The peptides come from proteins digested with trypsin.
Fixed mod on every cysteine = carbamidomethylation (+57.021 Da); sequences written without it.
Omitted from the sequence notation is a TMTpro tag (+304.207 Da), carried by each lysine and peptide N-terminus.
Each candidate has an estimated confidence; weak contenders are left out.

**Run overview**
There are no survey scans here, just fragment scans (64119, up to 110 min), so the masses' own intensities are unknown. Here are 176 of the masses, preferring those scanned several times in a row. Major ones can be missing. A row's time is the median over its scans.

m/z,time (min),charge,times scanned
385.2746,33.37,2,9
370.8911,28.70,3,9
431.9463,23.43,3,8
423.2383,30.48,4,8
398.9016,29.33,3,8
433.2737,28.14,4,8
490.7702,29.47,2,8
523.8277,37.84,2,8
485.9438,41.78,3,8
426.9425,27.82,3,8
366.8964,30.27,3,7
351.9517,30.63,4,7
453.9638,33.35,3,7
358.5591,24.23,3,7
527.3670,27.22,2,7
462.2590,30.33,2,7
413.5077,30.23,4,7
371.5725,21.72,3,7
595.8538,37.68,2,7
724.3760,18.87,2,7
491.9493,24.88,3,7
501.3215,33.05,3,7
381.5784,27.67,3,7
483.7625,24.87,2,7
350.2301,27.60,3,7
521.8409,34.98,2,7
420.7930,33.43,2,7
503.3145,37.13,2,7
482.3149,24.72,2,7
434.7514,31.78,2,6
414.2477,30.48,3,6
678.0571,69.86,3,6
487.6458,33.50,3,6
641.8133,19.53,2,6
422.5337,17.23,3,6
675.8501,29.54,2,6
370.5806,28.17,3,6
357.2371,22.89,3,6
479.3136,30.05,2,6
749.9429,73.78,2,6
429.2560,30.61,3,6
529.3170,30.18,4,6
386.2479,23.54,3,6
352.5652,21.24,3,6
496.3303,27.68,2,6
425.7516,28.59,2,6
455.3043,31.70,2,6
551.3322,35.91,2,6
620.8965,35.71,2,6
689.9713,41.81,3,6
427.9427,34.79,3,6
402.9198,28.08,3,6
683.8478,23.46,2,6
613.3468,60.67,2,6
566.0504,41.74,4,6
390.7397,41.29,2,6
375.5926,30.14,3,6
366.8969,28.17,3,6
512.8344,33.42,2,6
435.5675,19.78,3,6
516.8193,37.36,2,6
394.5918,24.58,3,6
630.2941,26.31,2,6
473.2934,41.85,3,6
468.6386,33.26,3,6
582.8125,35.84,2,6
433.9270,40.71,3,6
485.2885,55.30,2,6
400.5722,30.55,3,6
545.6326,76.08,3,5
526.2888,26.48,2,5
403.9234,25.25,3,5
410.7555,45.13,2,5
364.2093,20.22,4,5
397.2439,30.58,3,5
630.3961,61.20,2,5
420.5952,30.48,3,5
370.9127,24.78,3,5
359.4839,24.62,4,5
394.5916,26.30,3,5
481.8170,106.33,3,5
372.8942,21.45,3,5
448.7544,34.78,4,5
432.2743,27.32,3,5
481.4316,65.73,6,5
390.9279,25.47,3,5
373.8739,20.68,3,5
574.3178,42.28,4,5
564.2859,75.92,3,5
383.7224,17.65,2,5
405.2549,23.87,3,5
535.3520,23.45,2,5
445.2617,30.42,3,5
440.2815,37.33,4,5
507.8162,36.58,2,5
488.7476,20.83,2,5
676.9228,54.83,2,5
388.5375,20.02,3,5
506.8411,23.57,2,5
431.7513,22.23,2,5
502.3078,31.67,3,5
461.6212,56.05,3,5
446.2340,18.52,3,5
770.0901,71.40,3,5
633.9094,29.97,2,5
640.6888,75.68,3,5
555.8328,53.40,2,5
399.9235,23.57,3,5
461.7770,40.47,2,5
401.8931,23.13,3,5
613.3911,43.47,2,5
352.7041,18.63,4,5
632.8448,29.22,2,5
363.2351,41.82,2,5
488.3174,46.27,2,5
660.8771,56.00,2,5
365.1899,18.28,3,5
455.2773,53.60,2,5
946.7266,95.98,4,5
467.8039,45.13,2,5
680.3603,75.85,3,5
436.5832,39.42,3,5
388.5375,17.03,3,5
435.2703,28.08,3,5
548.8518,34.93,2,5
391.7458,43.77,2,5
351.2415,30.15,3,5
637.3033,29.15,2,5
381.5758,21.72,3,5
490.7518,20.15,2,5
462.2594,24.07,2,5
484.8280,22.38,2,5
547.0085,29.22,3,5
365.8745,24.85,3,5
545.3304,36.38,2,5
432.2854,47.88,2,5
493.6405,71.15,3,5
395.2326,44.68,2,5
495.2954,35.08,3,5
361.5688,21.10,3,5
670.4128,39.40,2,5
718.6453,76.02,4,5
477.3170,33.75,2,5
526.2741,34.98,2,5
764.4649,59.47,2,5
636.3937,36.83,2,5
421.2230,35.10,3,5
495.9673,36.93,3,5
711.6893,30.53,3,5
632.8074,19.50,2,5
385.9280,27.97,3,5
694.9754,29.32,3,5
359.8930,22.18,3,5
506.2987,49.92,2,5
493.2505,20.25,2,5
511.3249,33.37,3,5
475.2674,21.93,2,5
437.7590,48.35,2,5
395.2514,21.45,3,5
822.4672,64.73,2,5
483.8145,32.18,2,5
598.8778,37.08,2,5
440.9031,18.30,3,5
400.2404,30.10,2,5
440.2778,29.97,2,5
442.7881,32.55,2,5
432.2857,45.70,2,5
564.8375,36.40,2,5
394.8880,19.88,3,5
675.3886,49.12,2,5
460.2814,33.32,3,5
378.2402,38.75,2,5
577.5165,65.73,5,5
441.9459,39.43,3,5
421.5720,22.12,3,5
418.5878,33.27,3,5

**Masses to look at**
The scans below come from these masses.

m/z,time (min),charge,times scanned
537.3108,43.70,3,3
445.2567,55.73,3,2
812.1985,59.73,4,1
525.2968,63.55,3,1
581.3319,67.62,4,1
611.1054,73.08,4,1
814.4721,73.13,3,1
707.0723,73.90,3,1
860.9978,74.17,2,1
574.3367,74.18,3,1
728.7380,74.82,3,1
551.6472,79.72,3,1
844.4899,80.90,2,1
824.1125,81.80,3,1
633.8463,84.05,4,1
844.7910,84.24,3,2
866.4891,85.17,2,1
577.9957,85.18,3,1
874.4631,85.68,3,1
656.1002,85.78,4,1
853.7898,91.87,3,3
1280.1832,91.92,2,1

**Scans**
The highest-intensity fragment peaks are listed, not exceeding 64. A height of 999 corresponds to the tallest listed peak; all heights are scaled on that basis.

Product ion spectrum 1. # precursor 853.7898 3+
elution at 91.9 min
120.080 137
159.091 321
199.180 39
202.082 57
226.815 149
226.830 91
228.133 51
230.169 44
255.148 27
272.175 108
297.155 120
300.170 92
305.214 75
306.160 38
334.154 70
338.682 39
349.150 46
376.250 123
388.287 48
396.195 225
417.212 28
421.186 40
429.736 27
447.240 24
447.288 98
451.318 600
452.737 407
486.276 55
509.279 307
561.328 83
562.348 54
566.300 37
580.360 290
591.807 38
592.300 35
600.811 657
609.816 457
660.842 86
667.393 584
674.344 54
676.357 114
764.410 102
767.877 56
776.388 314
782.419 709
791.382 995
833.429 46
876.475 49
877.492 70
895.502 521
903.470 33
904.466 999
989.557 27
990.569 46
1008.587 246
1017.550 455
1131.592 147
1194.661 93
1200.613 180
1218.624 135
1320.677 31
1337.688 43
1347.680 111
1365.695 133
Marked peaks: 120.080 -> Imm-F; 159.091 -> Imm-W; 202.082 -> internal NS; 228.133 -> internal LN; 272.175 -> internal WL-CO; 300.170 -> internal WL; 305.214 -> cleaved tag; 306.160 -> internal FW-CO; 334.154 -> internal FW; 349.150 -> internal NSF; 376.250 -> b(1); 421.186 -> internal SFW; 447.240 -> internal FWL; 447.288 -> b(2); 451.318 -> y(1); 561.328 -> b(3); 562.348 -> y(2)-H2O; 580.360 -> y(2); 667.393 -> y(3); 676.357 -> b(4); 764.410 -> y(4)-H2O; 782.419 -> y(4); 791.382 -> b(5); 876.475 -> y(12)-NH3^2+; 877.492 -> y(5)-H2O; 895.502 -> y(5); 904.466 -> b(6); 989.557 -> a(7); 990.569 -> y(6)-H2O; 1008.587 -> y(6); 1017.550 -> b(7); 1131.592 -> b(8); 1194.661 -> y(7); 1200.613 -> b(9)-H2O; 1218.624 -> b(9); 1337.688 -> a(10); 1347.680 -> b(10)-H2O; 1365.695 -> b(10)
Leading candidate: AANDDLLNSFWLLDSEK
Match probability: 99%
Other candidates: none found

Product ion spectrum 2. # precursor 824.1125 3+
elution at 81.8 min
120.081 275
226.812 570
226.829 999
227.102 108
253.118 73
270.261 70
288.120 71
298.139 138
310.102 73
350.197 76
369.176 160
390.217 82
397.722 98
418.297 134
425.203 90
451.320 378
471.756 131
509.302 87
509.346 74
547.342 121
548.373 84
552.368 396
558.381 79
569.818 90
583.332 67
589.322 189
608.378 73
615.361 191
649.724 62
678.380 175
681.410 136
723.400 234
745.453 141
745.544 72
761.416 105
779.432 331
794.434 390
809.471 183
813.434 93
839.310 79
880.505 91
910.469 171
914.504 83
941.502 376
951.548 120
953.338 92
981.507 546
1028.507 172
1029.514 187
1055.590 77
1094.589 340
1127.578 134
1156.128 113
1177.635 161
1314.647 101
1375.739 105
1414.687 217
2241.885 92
Marked peaks: 298.139 -> internal PEA; 369.176 -> internal PEAA; 418.297 -> b(1); 425.203 -> internal PTPE; 451.320 -> y(1); 547.342 -> b(2); 552.368 -> y(2); 589.322 -> y(8)^2+; 678.380 -> b(3); 681.410 -> y(3); 761.416 -> b(4)-H2O; 779.432 -> b(4); 809.471 -> y(4); 880.505 -> y(5); 910.469 -> b(5); 951.548 -> y(6); 981.507 -> b(6); 1094.589 -> b(7); 1177.635 -> y(8); 1375.739 -> y(10)
Leading candidate: LEMTMALPTPEAAQETK selected as M+1
Match probability: 99%
Other candidates: none found

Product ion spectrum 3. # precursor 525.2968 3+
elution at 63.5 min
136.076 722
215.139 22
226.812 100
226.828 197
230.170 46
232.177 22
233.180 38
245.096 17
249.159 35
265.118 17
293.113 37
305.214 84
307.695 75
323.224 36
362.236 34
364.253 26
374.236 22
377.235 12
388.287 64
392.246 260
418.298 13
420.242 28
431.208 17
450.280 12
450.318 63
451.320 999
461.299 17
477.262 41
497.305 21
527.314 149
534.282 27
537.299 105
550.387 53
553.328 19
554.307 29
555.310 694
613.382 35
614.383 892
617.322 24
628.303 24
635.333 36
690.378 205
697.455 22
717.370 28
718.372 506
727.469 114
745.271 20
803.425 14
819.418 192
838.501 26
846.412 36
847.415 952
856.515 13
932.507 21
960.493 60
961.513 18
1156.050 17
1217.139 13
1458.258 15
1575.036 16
Marked peaks: 136.076 -> Imm-Y; 265.118 -> internal YE-CO; 293.113 -> internal YE; 305.214 -> cleaved tag; 307.695 -> y(2)^2+; 364.253 -> a(1); 392.246 -> b(1); 420.242 -> y(4)-NH3^2+; 451.320 -> y(1); 527.314 -> a(2); 537.299 -> b(2)-H2O; 555.310 -> b(2); 614.383 -> y(2); 690.378 -> a(3); 718.372 -> b(3); 727.469 -> y(3); 819.418 -> a(4); 838.501 -> y(4)-H2O; 847.415 -> b(4); 856.515 -> y(4); 932.507 -> a(5); 960.493 -> b(5)
Leading candidate: SYYEIYK
Match probability: 99%
Other candidates: none found

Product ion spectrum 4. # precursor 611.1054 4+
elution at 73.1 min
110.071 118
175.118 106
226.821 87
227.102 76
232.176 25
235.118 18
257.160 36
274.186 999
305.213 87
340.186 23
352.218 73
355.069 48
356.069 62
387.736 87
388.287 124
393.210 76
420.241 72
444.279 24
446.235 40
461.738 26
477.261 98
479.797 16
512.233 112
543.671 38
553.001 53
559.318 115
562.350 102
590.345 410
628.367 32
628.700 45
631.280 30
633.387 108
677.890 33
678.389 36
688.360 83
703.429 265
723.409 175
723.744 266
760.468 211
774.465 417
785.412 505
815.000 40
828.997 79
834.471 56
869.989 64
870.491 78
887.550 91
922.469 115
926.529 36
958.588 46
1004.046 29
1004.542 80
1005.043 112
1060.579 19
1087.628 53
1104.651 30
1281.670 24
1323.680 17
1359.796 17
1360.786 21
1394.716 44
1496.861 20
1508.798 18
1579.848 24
Marked peaks: 110.071 -> Imm-H; 175.118 -> y(1); 227.102 -> internal PE; 235.118 -> internal HP; 257.160 -> y(2)-NH3; 274.186 -> y(2); 305.213 -> cleaved tag; 340.186 -> internal PEI; 393.210 -> y(7)^2+; 420.241 -> b(1); 446.235 -> y(4); 461.738 -> y(8)^2+; 477.261 -> b(2); 512.233 -> internal PEIGD; 553.001 -> b(10)^3+; 559.318 -> y(5); 562.350 -> a(3); 590.345 -> b(3); 628.367 -> b(12)^3+; 628.700 -> b(12)^3+ isotope; 633.387 -> internal AEK; 677.890 -> y(9)^2+; 678.389 -> y(9)^2+ isotope; 688.360 -> y(6); 703.429 -> b(4); 723.409 -> b(15)^3+; 723.744 -> b(15)^3+ isotope; 760.468 -> b(9)^2+; 774.465 -> b(5); 785.412 -> y(7); 828.997 -> b(10)^2+; 834.471 -> y(12)^2+; 869.989 -> y(13)^2+; 870.491 -> y(13)^2+ isotope; 887.550 -> b(6); 922.469 -> y(8); 926.529 -> y(14)^2+; 958.588 -> b(7); 1087.628 -> b(8)
Leading candidate: DGLLAIAEKHPEIGDVR
Match probability: 99%
Other candidates: none found

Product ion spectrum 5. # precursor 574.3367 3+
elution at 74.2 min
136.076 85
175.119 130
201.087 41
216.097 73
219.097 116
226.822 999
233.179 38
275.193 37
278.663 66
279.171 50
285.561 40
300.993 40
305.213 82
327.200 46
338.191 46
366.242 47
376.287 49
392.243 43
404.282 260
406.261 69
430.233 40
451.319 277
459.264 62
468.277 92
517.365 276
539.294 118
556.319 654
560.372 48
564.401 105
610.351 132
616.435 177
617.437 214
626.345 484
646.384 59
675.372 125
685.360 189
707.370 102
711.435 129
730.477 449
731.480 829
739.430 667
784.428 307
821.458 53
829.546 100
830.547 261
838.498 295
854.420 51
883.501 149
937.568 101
Marked peaks: 136.076 -> Imm-Y; 175.119 -> y(1); 278.663 -> y(5)^2+; 305.213 -> cleaved tag; 406.261 -> b(1); 459.264 -> y(4); 539.294 -> y(5)-NH3; 556.319 -> y(5); 626.345 -> b(3); 685.360 -> y(6); 711.435 -> a(4); 739.430 -> b(4); 784.428 -> y(7); 838.498 -> b(5); 883.501 -> y(8); 937.568 -> b(6)
Leading candidate: TYGLVVVEPGNLR
Match probability: 99%
Other candidates: none found

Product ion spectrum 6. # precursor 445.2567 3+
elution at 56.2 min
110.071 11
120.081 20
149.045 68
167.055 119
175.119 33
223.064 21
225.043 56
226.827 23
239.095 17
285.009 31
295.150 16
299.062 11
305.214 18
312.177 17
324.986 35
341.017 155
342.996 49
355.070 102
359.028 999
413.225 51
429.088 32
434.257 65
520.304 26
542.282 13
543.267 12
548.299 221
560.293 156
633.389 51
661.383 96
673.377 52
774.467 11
Marked peaks: 110.071 -> Imm-H; 120.081 -> Imm-F; 175.119 -> y(1); 295.150 -> y(2)-NH3; 305.214 -> cleaved tag; 312.177 -> y(2); 413.225 -> y(3); 434.257 -> b(1); 520.304 -> a(2); 542.282 -> y(4)-H2O; 543.267 -> y(4)-NH3; 548.299 -> b(2); 560.293 -> y(4); 633.389 -> a(3); 661.383 -> b(3); 673.377 -> y(5); 774.467 -> b(4)
Leading candidate: ENLLFTHR
Match probability: 99%
Other candidates: none found

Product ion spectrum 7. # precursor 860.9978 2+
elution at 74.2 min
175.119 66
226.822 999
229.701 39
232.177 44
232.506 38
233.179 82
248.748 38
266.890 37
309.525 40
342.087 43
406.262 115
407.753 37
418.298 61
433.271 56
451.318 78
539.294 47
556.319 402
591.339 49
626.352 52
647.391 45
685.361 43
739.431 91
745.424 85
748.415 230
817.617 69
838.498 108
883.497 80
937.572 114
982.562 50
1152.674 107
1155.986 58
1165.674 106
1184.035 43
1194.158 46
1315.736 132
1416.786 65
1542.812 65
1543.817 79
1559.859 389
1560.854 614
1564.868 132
The same neutral mass as scan 5, in a different charge state and at about the same time. The peaks in common include scan 5's b(3), b(4), b(5), b(6), y(1), y(5), y(6) and y(8).
Marked peaks: 175.119 -> y(1); 406.262 -> b(1); 539.294 -> y(5)-NH3; 556.319 -> y(5); 626.352 -> b(3); 685.361 -> y(6); 739.431 -> b(4); 838.498 -> b(5); 883.497 -> y(8); 937.572 -> b(6); 982.562 -> y(9); 1152.674 -> y(11); 1165.674 -> b(8); 1315.736 -> y(12); 1416.786 -> b(11)-NH3
Leading candidate: TYGLVVVEPGNLR
Match probability: 99%
Other candidates: none found

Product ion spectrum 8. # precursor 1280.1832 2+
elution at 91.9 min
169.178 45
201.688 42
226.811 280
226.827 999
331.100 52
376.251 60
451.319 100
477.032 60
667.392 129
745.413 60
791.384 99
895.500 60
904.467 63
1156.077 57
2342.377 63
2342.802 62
The same neutral mass as scan 1, in a different charge state and at about the same time. Shared peaks include scan 1's b(1), b(5), b(6), y(1), y(3) and y(5).
Marked peaks: 376.251 -> b(1); 451.319 -> y(1); 667.392 -> y(3); 791.384 -> b(5); 895.500 -> y(5); 904.467 -> b(6)
Leading candidate: AANDDLLNSFWLLDSEK
Match probability: 90%
Other candidates: none found

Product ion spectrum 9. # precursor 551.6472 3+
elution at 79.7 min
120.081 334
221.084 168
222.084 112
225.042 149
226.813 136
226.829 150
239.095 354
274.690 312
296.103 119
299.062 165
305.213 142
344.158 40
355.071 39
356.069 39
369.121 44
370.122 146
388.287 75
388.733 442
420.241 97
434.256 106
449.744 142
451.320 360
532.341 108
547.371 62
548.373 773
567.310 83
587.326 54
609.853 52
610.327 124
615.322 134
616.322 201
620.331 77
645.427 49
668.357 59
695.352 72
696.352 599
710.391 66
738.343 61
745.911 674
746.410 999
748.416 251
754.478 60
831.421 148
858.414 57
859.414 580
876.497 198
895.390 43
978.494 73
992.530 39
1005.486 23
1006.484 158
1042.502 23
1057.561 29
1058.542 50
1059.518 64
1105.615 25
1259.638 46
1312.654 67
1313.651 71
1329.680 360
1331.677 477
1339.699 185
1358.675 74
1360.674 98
Marked peaks: 120.081 -> Imm-F; 274.690 -> y(2)^2+; 305.213 -> cleaved tag; 420.241 -> b(1); 451.320 -> y(1); 548.373 -> y(2); 567.310 -> b(2); 668.357 -> a(3); 696.352 -> b(3); 831.421 -> a(4); 859.414 -> b(4); 978.494 -> a(5); 1006.484 -> b(5)
Leading candidate: DFEYFVPK
Match probability: 90%
Other candidates: none found

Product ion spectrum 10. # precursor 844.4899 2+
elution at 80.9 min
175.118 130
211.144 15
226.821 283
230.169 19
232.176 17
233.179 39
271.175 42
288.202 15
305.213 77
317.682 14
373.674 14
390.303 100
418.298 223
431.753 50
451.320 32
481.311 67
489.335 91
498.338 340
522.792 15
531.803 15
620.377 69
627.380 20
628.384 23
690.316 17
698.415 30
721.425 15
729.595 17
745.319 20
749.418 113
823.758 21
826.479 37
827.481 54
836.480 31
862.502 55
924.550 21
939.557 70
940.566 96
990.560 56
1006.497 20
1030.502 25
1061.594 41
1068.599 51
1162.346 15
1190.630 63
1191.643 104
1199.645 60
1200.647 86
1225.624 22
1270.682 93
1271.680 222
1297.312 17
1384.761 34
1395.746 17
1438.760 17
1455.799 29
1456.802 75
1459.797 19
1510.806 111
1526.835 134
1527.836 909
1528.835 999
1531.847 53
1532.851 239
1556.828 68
Marked peaks: 175.118 -> y(1); 271.175 -> y(2)-NH3; 288.202 -> y(2); 305.213 -> cleaved tag; 390.303 -> a(1); 418.298 -> b(1); 481.311 -> y(4)-NH3; 489.335 -> b(2); 498.338 -> y(4); 620.377 -> b(3); 627.380 -> y(5); 698.415 -> y(6); 721.425 -> a(4); 749.418 -> b(4); 826.479 -> y(7); 862.502 -> b(5); 939.557 -> y(8); 990.560 -> b(6); 1061.594 -> b(7); 1068.599 -> y(9); 1190.630 -> b(8); 1199.645 -> y(10); 1200.647 -> y(10) isotope; 1270.682 -> y(11)
Leading candidate: LAMELQAEPIIR
Match probability: 99%
Other candidates: none found

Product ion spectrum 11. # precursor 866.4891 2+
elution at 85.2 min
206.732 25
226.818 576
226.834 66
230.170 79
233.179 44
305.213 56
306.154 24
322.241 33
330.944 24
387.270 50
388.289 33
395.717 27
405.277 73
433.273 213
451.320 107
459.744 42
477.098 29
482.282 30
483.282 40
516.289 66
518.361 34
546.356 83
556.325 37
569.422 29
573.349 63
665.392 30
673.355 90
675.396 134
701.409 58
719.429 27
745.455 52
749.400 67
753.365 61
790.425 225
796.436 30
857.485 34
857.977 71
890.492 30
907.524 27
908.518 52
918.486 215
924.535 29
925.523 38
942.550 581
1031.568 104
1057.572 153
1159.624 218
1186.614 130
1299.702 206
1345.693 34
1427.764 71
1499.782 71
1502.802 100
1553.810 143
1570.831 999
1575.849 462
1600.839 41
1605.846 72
Marked peaks: 305.213 -> cleaved tag; 387.270 -> y(3); 405.277 -> a(1); 433.273 -> b(1); 518.361 -> a(2); 546.356 -> b(2); 556.325 -> y(4)-NH3; 573.349 -> y(4); 675.396 -> b(3); 701.409 -> y(5); 790.425 -> b(4); 857.485 -> precursor-H2O^2+; 857.977 -> precursor-NH3^2+; 890.492 -> a(5); 918.486 -> b(5); 925.523 -> y(7)-NH3; 942.550 -> y(7); 1031.568 -> b(6); 1057.572 -> y(8); 1159.624 -> b(7); 1186.614 -> y(9); 1299.702 -> y(10); 1345.693 -> b(8)
Leading candidate: QLEDQLQWLVR
Match probability: 99%
Other candidates: none found

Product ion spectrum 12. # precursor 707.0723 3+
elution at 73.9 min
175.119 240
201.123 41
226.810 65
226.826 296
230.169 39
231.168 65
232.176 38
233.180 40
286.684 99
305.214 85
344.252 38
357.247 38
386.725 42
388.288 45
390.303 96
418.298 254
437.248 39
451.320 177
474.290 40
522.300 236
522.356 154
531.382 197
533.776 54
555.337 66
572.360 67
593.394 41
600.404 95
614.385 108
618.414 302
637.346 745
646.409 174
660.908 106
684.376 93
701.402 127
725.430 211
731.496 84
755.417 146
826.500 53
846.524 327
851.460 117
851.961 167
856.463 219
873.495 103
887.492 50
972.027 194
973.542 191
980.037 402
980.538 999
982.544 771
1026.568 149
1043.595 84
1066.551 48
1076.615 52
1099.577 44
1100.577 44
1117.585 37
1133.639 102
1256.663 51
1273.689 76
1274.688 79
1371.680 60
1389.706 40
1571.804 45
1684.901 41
Marked peaks: 175.119 -> y(1); 201.123 -> internal LS; 286.684 -> y(4)^2+; 305.214 -> cleaved tag; 386.725 -> y(6)^2+; 390.303 -> a(1); 418.298 -> b(1); 437.248 -> y(7)^2+; 522.300 -> y(9)^2+; 531.382 -> b(2); 555.337 -> y(4)-NH3; 572.360 -> y(4); 600.404 -> b(3)-H2O; 618.414 -> b(3); 637.346 -> y(11)^2+; 684.376 -> y(5)-NH3; 701.402 -> y(5); 731.496 -> b(4); 755.417 -> y(6)-NH3; 846.524 -> b(5); 851.460 -> y(15)^2+; 851.961 -> y(15)^2+ isotope; 856.463 -> y(7)-NH3; 873.495 -> y(7); 1026.568 -> y(9)-NH3; 1043.595 -> y(9); 1076.615 -> b(7); 1133.639 -> b(8); 1256.663 -> y(11)-NH3; 1273.689 -> y(11); 1274.688 -> y(11) isotope; 1371.680 -> y(12)-NH3; 1571.804 -> y(14)-NH3
Leading candidate: ILSIDTEGLTAEQIRR
Match probability: 99%
Other candidates: none found

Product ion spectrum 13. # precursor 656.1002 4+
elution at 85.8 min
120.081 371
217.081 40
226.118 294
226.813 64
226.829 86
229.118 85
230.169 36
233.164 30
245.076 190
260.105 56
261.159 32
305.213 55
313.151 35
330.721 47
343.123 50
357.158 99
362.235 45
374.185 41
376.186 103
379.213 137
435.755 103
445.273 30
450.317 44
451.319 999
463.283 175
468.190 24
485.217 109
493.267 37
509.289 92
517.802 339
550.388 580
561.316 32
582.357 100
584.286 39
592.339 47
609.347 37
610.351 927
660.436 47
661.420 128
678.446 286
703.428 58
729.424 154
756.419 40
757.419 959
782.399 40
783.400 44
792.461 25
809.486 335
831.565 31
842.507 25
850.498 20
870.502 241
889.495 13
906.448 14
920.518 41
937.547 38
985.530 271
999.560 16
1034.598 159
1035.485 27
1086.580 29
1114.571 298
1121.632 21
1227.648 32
Marked peaks: 120.081 -> Imm-F; 217.081 -> internal DT; 226.118 -> internal PQ; 229.118 -> internal LD; 233.164 -> internal FL-CO; 245.076 -> internal DE; 260.105 -> internal QM; 261.159 -> internal FL; 305.213 -> cleaved tag; 313.151 -> internal SPQ; 357.158 -> internal PQM; 362.235 -> b(1); 376.186 -> internal FLD; 445.273 -> b(2)-H2O; 451.319 -> y(1); 463.283 -> b(2); 485.217 -> internal PQMQ; 509.289 -> y(6)-NH3^2+; 517.802 -> y(6)^2+; 550.388 -> y(2); 561.316 -> y(7)^2+; 582.357 -> a(3); 584.286 -> internal PQMQV; 592.339 -> b(3)-H2O; 610.351 -> b(3); 660.436 -> y(3)-H2O; 661.420 -> y(3)-NH3; 678.446 -> y(3); 729.424 -> a(4); 757.419 -> b(4); 792.461 -> y(4)-NH3; 809.486 -> y(4); 842.507 -> a(5); 870.502 -> b(5); 920.518 -> y(5)-NH3; 937.547 -> y(5); 985.530 -> b(6); 1034.598 -> y(6); 1086.580 -> a(7); 1114.571 -> b(7); 1121.632 -> y(7); 1227.648 -> b(8)
Leading candidate: GTFFLDEIGDTSPQMQVK
Match probability: 99%
Other candidates: none found

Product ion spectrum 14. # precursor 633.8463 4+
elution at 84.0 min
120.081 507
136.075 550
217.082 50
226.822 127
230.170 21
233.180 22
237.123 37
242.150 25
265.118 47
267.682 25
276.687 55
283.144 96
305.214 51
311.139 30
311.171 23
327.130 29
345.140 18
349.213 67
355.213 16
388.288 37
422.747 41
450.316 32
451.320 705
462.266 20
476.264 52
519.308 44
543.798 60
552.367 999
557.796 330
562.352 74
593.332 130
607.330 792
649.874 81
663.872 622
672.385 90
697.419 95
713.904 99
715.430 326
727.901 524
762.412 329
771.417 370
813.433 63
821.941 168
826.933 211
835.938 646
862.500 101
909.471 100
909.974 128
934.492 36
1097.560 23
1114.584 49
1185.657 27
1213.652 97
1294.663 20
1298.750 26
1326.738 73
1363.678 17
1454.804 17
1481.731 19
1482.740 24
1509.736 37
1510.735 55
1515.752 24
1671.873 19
Marked peaks: 120.081 -> Imm-F; 136.075 -> Imm-Y; 217.082 -> internal SE; 237.123 -> internal YT-CO; 242.150 -> internal LQ; 265.118 -> internal YT; 267.682 -> y(2)-H2O^2+; 276.687 -> y(2)^2+; 283.144 -> internal FY-CO; 305.214 -> cleaved tag; 311.139 -> internal FY; 327.130 -> internal QSE-H2O; 345.140 -> internal QSE; 349.213 -> y(3)-H2O^2+; 422.747 -> y(4)-H2O^2+; 451.320 -> y(1); 476.264 -> b(5)^2+; 519.308 -> b(2); 552.367 -> y(2); 557.796 -> b(6)^2+; 607.330 -> b(7)^2+; 663.872 -> b(8)^2+; 697.419 -> y(3)-H2O; 715.430 -> y(3); 727.901 -> b(9)^2+; 762.412 -> b(10)-H2O^2+; 771.417 -> b(10)^2+; 826.933 -> b(11)-H2O^2+; 835.938 -> b(11)^2+; 862.500 -> y(4); 909.471 -> b(12)^2+; 909.974 -> b(12)^2+ isotope; 934.492 -> b(5)-NH3; 1097.560 -> b(6)-NH3; 1114.584 -> b(6); 1185.657 -> a(7); 1213.652 -> b(7); 1298.750 -> a(8); 1326.738 -> b(8); 1454.804 -> b(9)
Leading candidate: VDREFYVLQSEFYTK
Match probability: 99%
Other candidates: none found

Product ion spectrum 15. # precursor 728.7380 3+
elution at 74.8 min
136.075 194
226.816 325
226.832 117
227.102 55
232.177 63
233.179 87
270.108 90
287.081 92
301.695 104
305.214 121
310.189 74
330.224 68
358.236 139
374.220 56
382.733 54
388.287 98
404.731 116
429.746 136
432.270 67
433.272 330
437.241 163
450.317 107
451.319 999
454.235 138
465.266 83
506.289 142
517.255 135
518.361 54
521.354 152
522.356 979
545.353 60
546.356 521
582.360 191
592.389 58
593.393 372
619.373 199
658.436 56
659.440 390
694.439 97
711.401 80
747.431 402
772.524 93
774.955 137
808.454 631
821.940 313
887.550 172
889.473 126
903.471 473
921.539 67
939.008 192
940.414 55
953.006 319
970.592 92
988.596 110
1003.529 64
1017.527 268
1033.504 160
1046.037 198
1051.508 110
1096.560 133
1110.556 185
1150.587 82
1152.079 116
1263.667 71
Marked peaks: 305.214 -> cleaved tag; 404.731 -> y(4)^2+; 451.319 -> y(1); 506.289 -> b(2); 582.360 -> y(2); 619.373 -> b(3); 711.401 -> y(3); 747.431 -> b(4); 808.454 -> y(4); 921.539 -> y(5); 1033.504 -> b(7)-H2O; 1051.508 -> b(7); 1150.587 -> b(8); 1263.667 -> b(9)
Leading candidate: SNIQCGSVLLPEMK
Match probability: 99%
Other candidates: none found

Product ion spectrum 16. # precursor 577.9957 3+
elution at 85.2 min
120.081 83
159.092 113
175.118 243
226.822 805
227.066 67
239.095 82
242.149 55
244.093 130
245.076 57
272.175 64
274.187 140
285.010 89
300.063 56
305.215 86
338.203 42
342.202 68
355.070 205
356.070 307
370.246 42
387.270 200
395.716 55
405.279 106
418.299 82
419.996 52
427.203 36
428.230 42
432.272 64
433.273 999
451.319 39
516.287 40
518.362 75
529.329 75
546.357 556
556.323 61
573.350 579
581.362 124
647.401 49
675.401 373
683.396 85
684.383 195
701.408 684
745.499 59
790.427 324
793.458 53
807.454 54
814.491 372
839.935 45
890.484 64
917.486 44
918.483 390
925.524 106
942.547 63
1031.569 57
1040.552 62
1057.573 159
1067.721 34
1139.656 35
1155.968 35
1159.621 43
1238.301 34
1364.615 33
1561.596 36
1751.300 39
The same neutral mass as scan 11, at another charge and at about the same time. Recurring here: scan 11's b(5), b(6), b(7), y(3), y(4), y(5), y(7) and y(8).
Marked peaks: 159.092 -> Imm-W; 175.118 -> y(1); 227.066 -> internal ED-H2O; 242.149 -> internal QL; 244.093 -> internal DQ; 245.076 -> internal ED; 274.187 -> y(2); 305.215 -> cleaved tag; 370.246 -> y(3)-NH3; 387.270 -> y(3); 405.279 -> a(1); 428.230 -> internal LQW; 433.273 -> b(1); 518.362 -> a(2); 529.329 -> b(2)-NH3; 546.357 -> b(2); 556.323 -> y(4)-NH3; 573.350 -> y(4); 647.401 -> a(3); 675.401 -> b(3); 684.383 -> y(5)-NH3; 701.408 -> y(5); 790.427 -> b(4); 814.491 -> y(6); 890.484 -> a(5); 918.483 -> b(5); 925.524 -> y(7)-NH3; 942.547 -> y(7); 1031.569 -> b(6); 1040.552 -> y(8)-NH3; 1057.573 -> y(8); 1159.621 -> b(7)
Leading candidate: QLEDQLQWLVR
Match probability: 99%
Other candidates: none found

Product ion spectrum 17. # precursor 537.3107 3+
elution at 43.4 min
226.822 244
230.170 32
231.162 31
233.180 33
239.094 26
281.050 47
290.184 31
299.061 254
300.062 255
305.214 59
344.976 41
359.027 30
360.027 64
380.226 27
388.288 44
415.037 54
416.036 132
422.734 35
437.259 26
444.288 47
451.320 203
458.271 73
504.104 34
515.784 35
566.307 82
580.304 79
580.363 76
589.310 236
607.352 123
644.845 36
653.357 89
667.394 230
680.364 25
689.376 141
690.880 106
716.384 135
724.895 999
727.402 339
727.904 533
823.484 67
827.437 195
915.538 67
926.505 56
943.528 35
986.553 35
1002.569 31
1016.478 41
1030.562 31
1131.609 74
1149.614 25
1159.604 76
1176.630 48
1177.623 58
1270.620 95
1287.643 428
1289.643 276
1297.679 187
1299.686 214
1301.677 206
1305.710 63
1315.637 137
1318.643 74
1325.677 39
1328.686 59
Marked peaks: 231.162 -> b(1)^2+; 305.214 -> cleaved tag; 422.734 -> b(4)^2+; 451.320 -> y(1); 515.784 -> b(6)^2+; 566.307 -> y(7)-H2O^2+; 580.304 -> b(7)^2+; 580.363 -> y(2); 607.352 -> b(2)-NH3; 667.394 -> y(3); 823.484 -> y(5); 827.437 -> b(4)-NH3; 915.538 -> a(5); 926.505 -> b(5)-NH3; 943.528 -> b(5); 986.553 -> y(6); 1002.569 -> a(6); 1030.562 -> b(6); 1131.609 -> y(7)-H2O; 1149.614 -> y(7); 1159.604 -> b(7)
Leading candidate: RYYGVSEK
Match probability: 99%
Other candidates: none found

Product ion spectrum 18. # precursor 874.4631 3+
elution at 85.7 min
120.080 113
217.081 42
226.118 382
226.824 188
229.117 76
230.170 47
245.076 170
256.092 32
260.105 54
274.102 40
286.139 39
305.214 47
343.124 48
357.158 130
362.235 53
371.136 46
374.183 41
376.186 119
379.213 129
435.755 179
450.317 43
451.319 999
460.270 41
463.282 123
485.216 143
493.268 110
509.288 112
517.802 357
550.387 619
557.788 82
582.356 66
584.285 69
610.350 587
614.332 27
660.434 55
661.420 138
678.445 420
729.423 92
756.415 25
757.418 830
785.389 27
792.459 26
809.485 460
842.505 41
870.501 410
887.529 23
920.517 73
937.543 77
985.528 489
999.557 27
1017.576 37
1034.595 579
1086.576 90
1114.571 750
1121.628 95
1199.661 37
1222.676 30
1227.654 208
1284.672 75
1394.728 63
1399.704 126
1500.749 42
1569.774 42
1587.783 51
Same neutral mass as scan 13, in a different charge state and at about the same time. Recurring here: that scan's y(1), y(2), y(3), y(4), y(5), y(6), y(6)^2+ and y(7).
Marked peaks: 120.080 -> Imm-F; 217.081 -> internal DT; 226.118 -> internal PQ; 229.117 -> internal LD; 245.076 -> internal DE; 256.092 -> internal GDT-H2O; 260.105 -> internal QM; 274.102 -> internal GDT; 286.139 -> internal IGD; 305.214 -> cleaved tag; 357.158 -> internal PQM; 362.235 -> b(1); 376.186 -> internal FLD; 451.319 -> y(1); 463.282 -> b(2); 485.216 -> internal PQMQ; 509.288 -> y(6)-NH3^2+; 517.802 -> y(6)^2+; 550.387 -> y(2); 582.356 -> a(3); 584.285 -> internal PQMQV; 610.350 -> b(3); 660.434 -> y(3)-H2O; 661.420 -> y(3)-NH3; 678.445 -> y(3); 729.423 -> a(4); 757.418 -> b(4); 792.459 -> y(4)-NH3; 809.485 -> y(4); 842.505 -> a(5); 870.501 -> b(5); 920.517 -> y(5)-NH3; 937.543 -> y(5); 985.528 -> b(6); 1017.576 -> y(6)-NH3; 1034.595 -> y(6); 1086.576 -> a(7); 1114.571 -> b(7); 1121.628 -> y(7); 1199.661 -> a(8); 1222.676 -> y(8); 1227.654 -> b(8); 1284.672 -> b(9); 1394.728 -> y(10); 1399.704 -> b(10); 1500.749 -> b(11); 1569.774 -> b(12)-H2O; 1587.783 -> b(12)
Leading candidate: GTFFLDEIGDTSPQMQVK
Match probability: 99%
Other candidates: none found

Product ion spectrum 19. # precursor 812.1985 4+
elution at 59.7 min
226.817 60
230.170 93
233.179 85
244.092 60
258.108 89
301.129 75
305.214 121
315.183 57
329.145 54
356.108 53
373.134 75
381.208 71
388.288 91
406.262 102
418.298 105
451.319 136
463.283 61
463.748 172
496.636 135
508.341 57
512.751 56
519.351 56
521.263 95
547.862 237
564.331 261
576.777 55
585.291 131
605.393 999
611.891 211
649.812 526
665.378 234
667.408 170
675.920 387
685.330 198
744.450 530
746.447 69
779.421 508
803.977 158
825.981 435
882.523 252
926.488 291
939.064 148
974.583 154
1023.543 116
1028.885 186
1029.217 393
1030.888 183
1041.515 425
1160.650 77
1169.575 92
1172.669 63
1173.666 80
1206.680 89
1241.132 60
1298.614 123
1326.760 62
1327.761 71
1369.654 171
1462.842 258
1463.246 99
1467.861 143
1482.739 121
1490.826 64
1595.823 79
Marked peaks: 244.092 -> internal DQ; 258.108 -> internal QE; 301.129 -> internal YH; 305.214 -> cleaved tag; 329.145 -> internal QEA; 373.134 -> internal DQE; 406.262 -> b(1); 451.319 -> y(1); 463.283 -> b(2); 496.636 -> y(8)^3+; 508.341 -> y(2); 519.351 -> y(4)^2+; 547.862 -> y(5)^2+; 564.331 -> b(3); 605.393 -> y(3); 611.891 -> y(6)^2+; 665.378 -> b(4); 667.408 -> y(7)-NH3^2+; 675.920 -> y(7)^2+; 744.450 -> y(8)^2+; 746.447 -> internal QQGK; 779.421 -> b(5); 825.981 -> y(9)^2+; 882.523 -> y(10)^2+; 926.488 -> b(6); 939.064 -> y(11)^2+; 974.583 -> y(12)^2+; 1041.515 -> b(7); 1160.650 -> y(15)^2+; 1169.575 -> b(8); 1298.614 -> b(9); 1369.654 -> b(10); 1482.739 -> b(11); 1595.823 -> b(12)
Leading candidate: TGTTNFDQEALLYHQQGKPGK
Match probability: 99%
Other candidates: none found

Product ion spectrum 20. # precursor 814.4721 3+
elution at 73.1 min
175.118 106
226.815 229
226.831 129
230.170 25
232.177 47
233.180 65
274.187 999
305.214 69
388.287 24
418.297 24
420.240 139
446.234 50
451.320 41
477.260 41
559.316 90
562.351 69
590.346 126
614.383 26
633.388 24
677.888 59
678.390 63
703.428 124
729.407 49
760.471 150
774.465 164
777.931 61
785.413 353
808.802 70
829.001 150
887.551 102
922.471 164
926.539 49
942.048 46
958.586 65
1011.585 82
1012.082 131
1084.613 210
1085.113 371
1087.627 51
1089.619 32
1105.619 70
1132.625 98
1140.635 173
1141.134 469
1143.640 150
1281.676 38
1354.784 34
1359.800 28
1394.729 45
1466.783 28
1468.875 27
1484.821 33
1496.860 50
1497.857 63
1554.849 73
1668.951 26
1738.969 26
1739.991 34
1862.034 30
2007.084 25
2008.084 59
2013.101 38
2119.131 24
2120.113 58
Same neutral mass as scan 4, at another charge and at about the same time. Shared peaks include that scan's y(1), y(2), y(4), y(5), y(7), y(8), y(9)^2+ and y(14)^2+.
Marked peaks: 175.118 -> y(1); 274.187 -> y(2); 305.214 -> cleaved tag; 420.240 -> b(1); 446.234 -> y(4); 477.260 -> b(2); 559.316 -> y(5); 562.351 -> a(3); 590.346 -> b(3); 633.388 -> internal AEK; 677.888 -> y(9)^2+; 678.390 -> y(9)^2+ isotope; 703.428 -> b(4); 760.471 -> b(9)^2+; 774.465 -> b(5); 777.931 -> y(11)^2+; 785.413 -> y(7); 808.802 -> precursor-NH3^3+; 829.001 -> b(10)^2+; 887.551 -> b(6); 922.471 -> y(8); 926.539 -> y(14)^2+; 942.048 -> b(12)^2+; 958.586 -> b(7); 1011.585 -> y(16)^2+; 1012.082 -> y(16)^2+ isotope; 1084.613 -> b(15)^2+; 1085.113 -> b(15)^2+ isotope; 1087.627 -> b(8); 1354.784 -> y(9); 1466.783 -> y(10)-NH3; 1554.849 -> y(11); 1738.969 -> y(13)
Leading candidate: DGLLAIAEKHPEIGDVR
Match probability: 99%
Other candidates: none found

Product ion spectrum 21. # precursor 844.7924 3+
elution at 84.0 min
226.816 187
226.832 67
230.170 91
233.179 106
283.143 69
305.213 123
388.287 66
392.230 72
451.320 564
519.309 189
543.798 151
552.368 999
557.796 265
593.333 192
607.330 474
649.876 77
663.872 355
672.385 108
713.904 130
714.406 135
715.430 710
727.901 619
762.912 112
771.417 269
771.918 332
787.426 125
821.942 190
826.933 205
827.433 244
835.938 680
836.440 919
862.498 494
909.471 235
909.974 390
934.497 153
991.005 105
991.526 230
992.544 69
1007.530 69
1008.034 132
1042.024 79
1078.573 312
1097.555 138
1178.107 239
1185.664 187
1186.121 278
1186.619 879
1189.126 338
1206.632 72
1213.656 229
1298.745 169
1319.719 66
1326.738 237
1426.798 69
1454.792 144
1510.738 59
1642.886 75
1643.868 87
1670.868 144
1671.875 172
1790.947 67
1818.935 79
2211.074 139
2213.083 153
Same neutral mass as scan 14, at another charge and at about the same time. The peaks in common include scan 14's b(9)^2+, b(10)^2+, b(11)^2+, b(12)^2+, y(1), y(2), y(3) and y(4).
Marked peaks: 305.213 -> cleaved tag; 451.320 -> y(1); 519.309 -> b(2); 552.368 -> y(2); 557.796 -> b(6)^2+; 607.330 -> b(7)^2+; 663.872 -> b(8)^2+; 715.430 -> y(3); 727.901 -> b(9)^2+; 771.417 -> b(10)^2+; 771.918 -> b(10)^2+ isotope; 787.426 -> b(4)-NH3; 826.933 -> b(11)-H2O^2+; 827.433 -> b(11)-NH3^2+; 835.938 -> b(11)^2+; 836.440 -> b(11)^2+ isotope; 862.498 -> y(4); 909.471 -> b(12)^2+; 909.974 -> b(12)^2+ isotope; 934.497 -> b(5)-NH3; 991.005 -> b(13)^2+; 1007.530 -> y(13)^2+; 1008.034 -> y(13)^2+ isotope; 1078.573 -> y(6); 1097.555 -> b(6)-NH3; 1185.664 -> a(7); 1206.632 -> y(7); 1213.656 -> b(7); 1298.745 -> a(8); 1319.719 -> y(8); 1326.738 -> b(8); 1426.798 -> a(9); 1454.792 -> b(9); 1670.868 -> b(11); 1671.875 -> b(11) isotope
Leading candidate: VDREFYVLQSEFYTK
Match probability: 99%
Other candidates: none found

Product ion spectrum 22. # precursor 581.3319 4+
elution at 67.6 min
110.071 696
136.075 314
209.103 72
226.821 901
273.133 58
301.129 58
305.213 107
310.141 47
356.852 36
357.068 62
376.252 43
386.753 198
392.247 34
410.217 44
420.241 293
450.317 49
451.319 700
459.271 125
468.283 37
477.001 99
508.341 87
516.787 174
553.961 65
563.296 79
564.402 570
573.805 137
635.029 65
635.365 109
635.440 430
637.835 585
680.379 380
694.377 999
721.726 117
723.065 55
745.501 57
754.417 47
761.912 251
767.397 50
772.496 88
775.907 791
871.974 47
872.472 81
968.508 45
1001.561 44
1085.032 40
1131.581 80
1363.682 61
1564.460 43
Marked peaks: 110.071 -> Imm-H; 136.075 -> Imm-Y; 209.103 -> internal HA; 273.133 -> internal YH-CO; 301.129 -> internal YH; 305.213 -> cleaved tag; 386.753 -> y(4)^2+; 392.247 -> a(1); 420.241 -> b(1); 451.319 -> y(1); 459.271 -> b(5)^2+; 468.283 -> y(5)^2+; 516.787 -> b(6)^2+; 563.296 -> b(12)^3+; 564.402 -> y(2); 573.805 -> b(7)^2+; 635.029 -> y(14)^3+; 635.365 -> y(14)^3+ isotope; 635.440 -> y(3); 637.835 -> b(9)^2+; 694.377 -> b(10)^2+; 767.397 -> b(11)-NH3^2+; 772.496 -> y(4); 775.907 -> b(11)^2+
Leading candidate: DLRLDDNAGLYHALK
Match probability: 99%
Other candidates: none found

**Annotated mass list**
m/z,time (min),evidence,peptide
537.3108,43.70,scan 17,RYYGVSEK
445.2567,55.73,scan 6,ENLLFTHR
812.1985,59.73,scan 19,TGTTNFDQEALLYHQQGKPGK
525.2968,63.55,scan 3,SYYEIYK
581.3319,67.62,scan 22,DLRLDDNAGLYHALK
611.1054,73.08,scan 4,DGLLAIAEKHPEIGDVR
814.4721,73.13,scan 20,DGLLAIAEKHPEIGDVR
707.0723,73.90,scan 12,ILSIDTEGLTAEQIRR
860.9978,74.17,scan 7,TYGLVVVEPGNLR
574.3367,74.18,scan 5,TYGLVVVEPGNLR
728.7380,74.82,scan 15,SNIQCGSVLLPEMK
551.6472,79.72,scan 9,DFEYFVPK
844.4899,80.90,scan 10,LAMELQAEPIIR
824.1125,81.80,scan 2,LEMTMALPTPEAAQETK selected as M+1
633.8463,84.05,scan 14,VDREFYVLQSEFYTK
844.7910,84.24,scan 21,VDREFYVLQSEFYTK
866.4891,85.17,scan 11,QLEDQLQWLVR
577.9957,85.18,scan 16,QLEDQLQWLVR
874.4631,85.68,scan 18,GTFFLDEIGDTSPQMQVK
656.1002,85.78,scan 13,GTFFLDEIGDTSPQMQVK
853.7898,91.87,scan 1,AANDDLLNSFWLLDSEK
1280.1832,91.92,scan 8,AANDDLLNSFWLLDSEK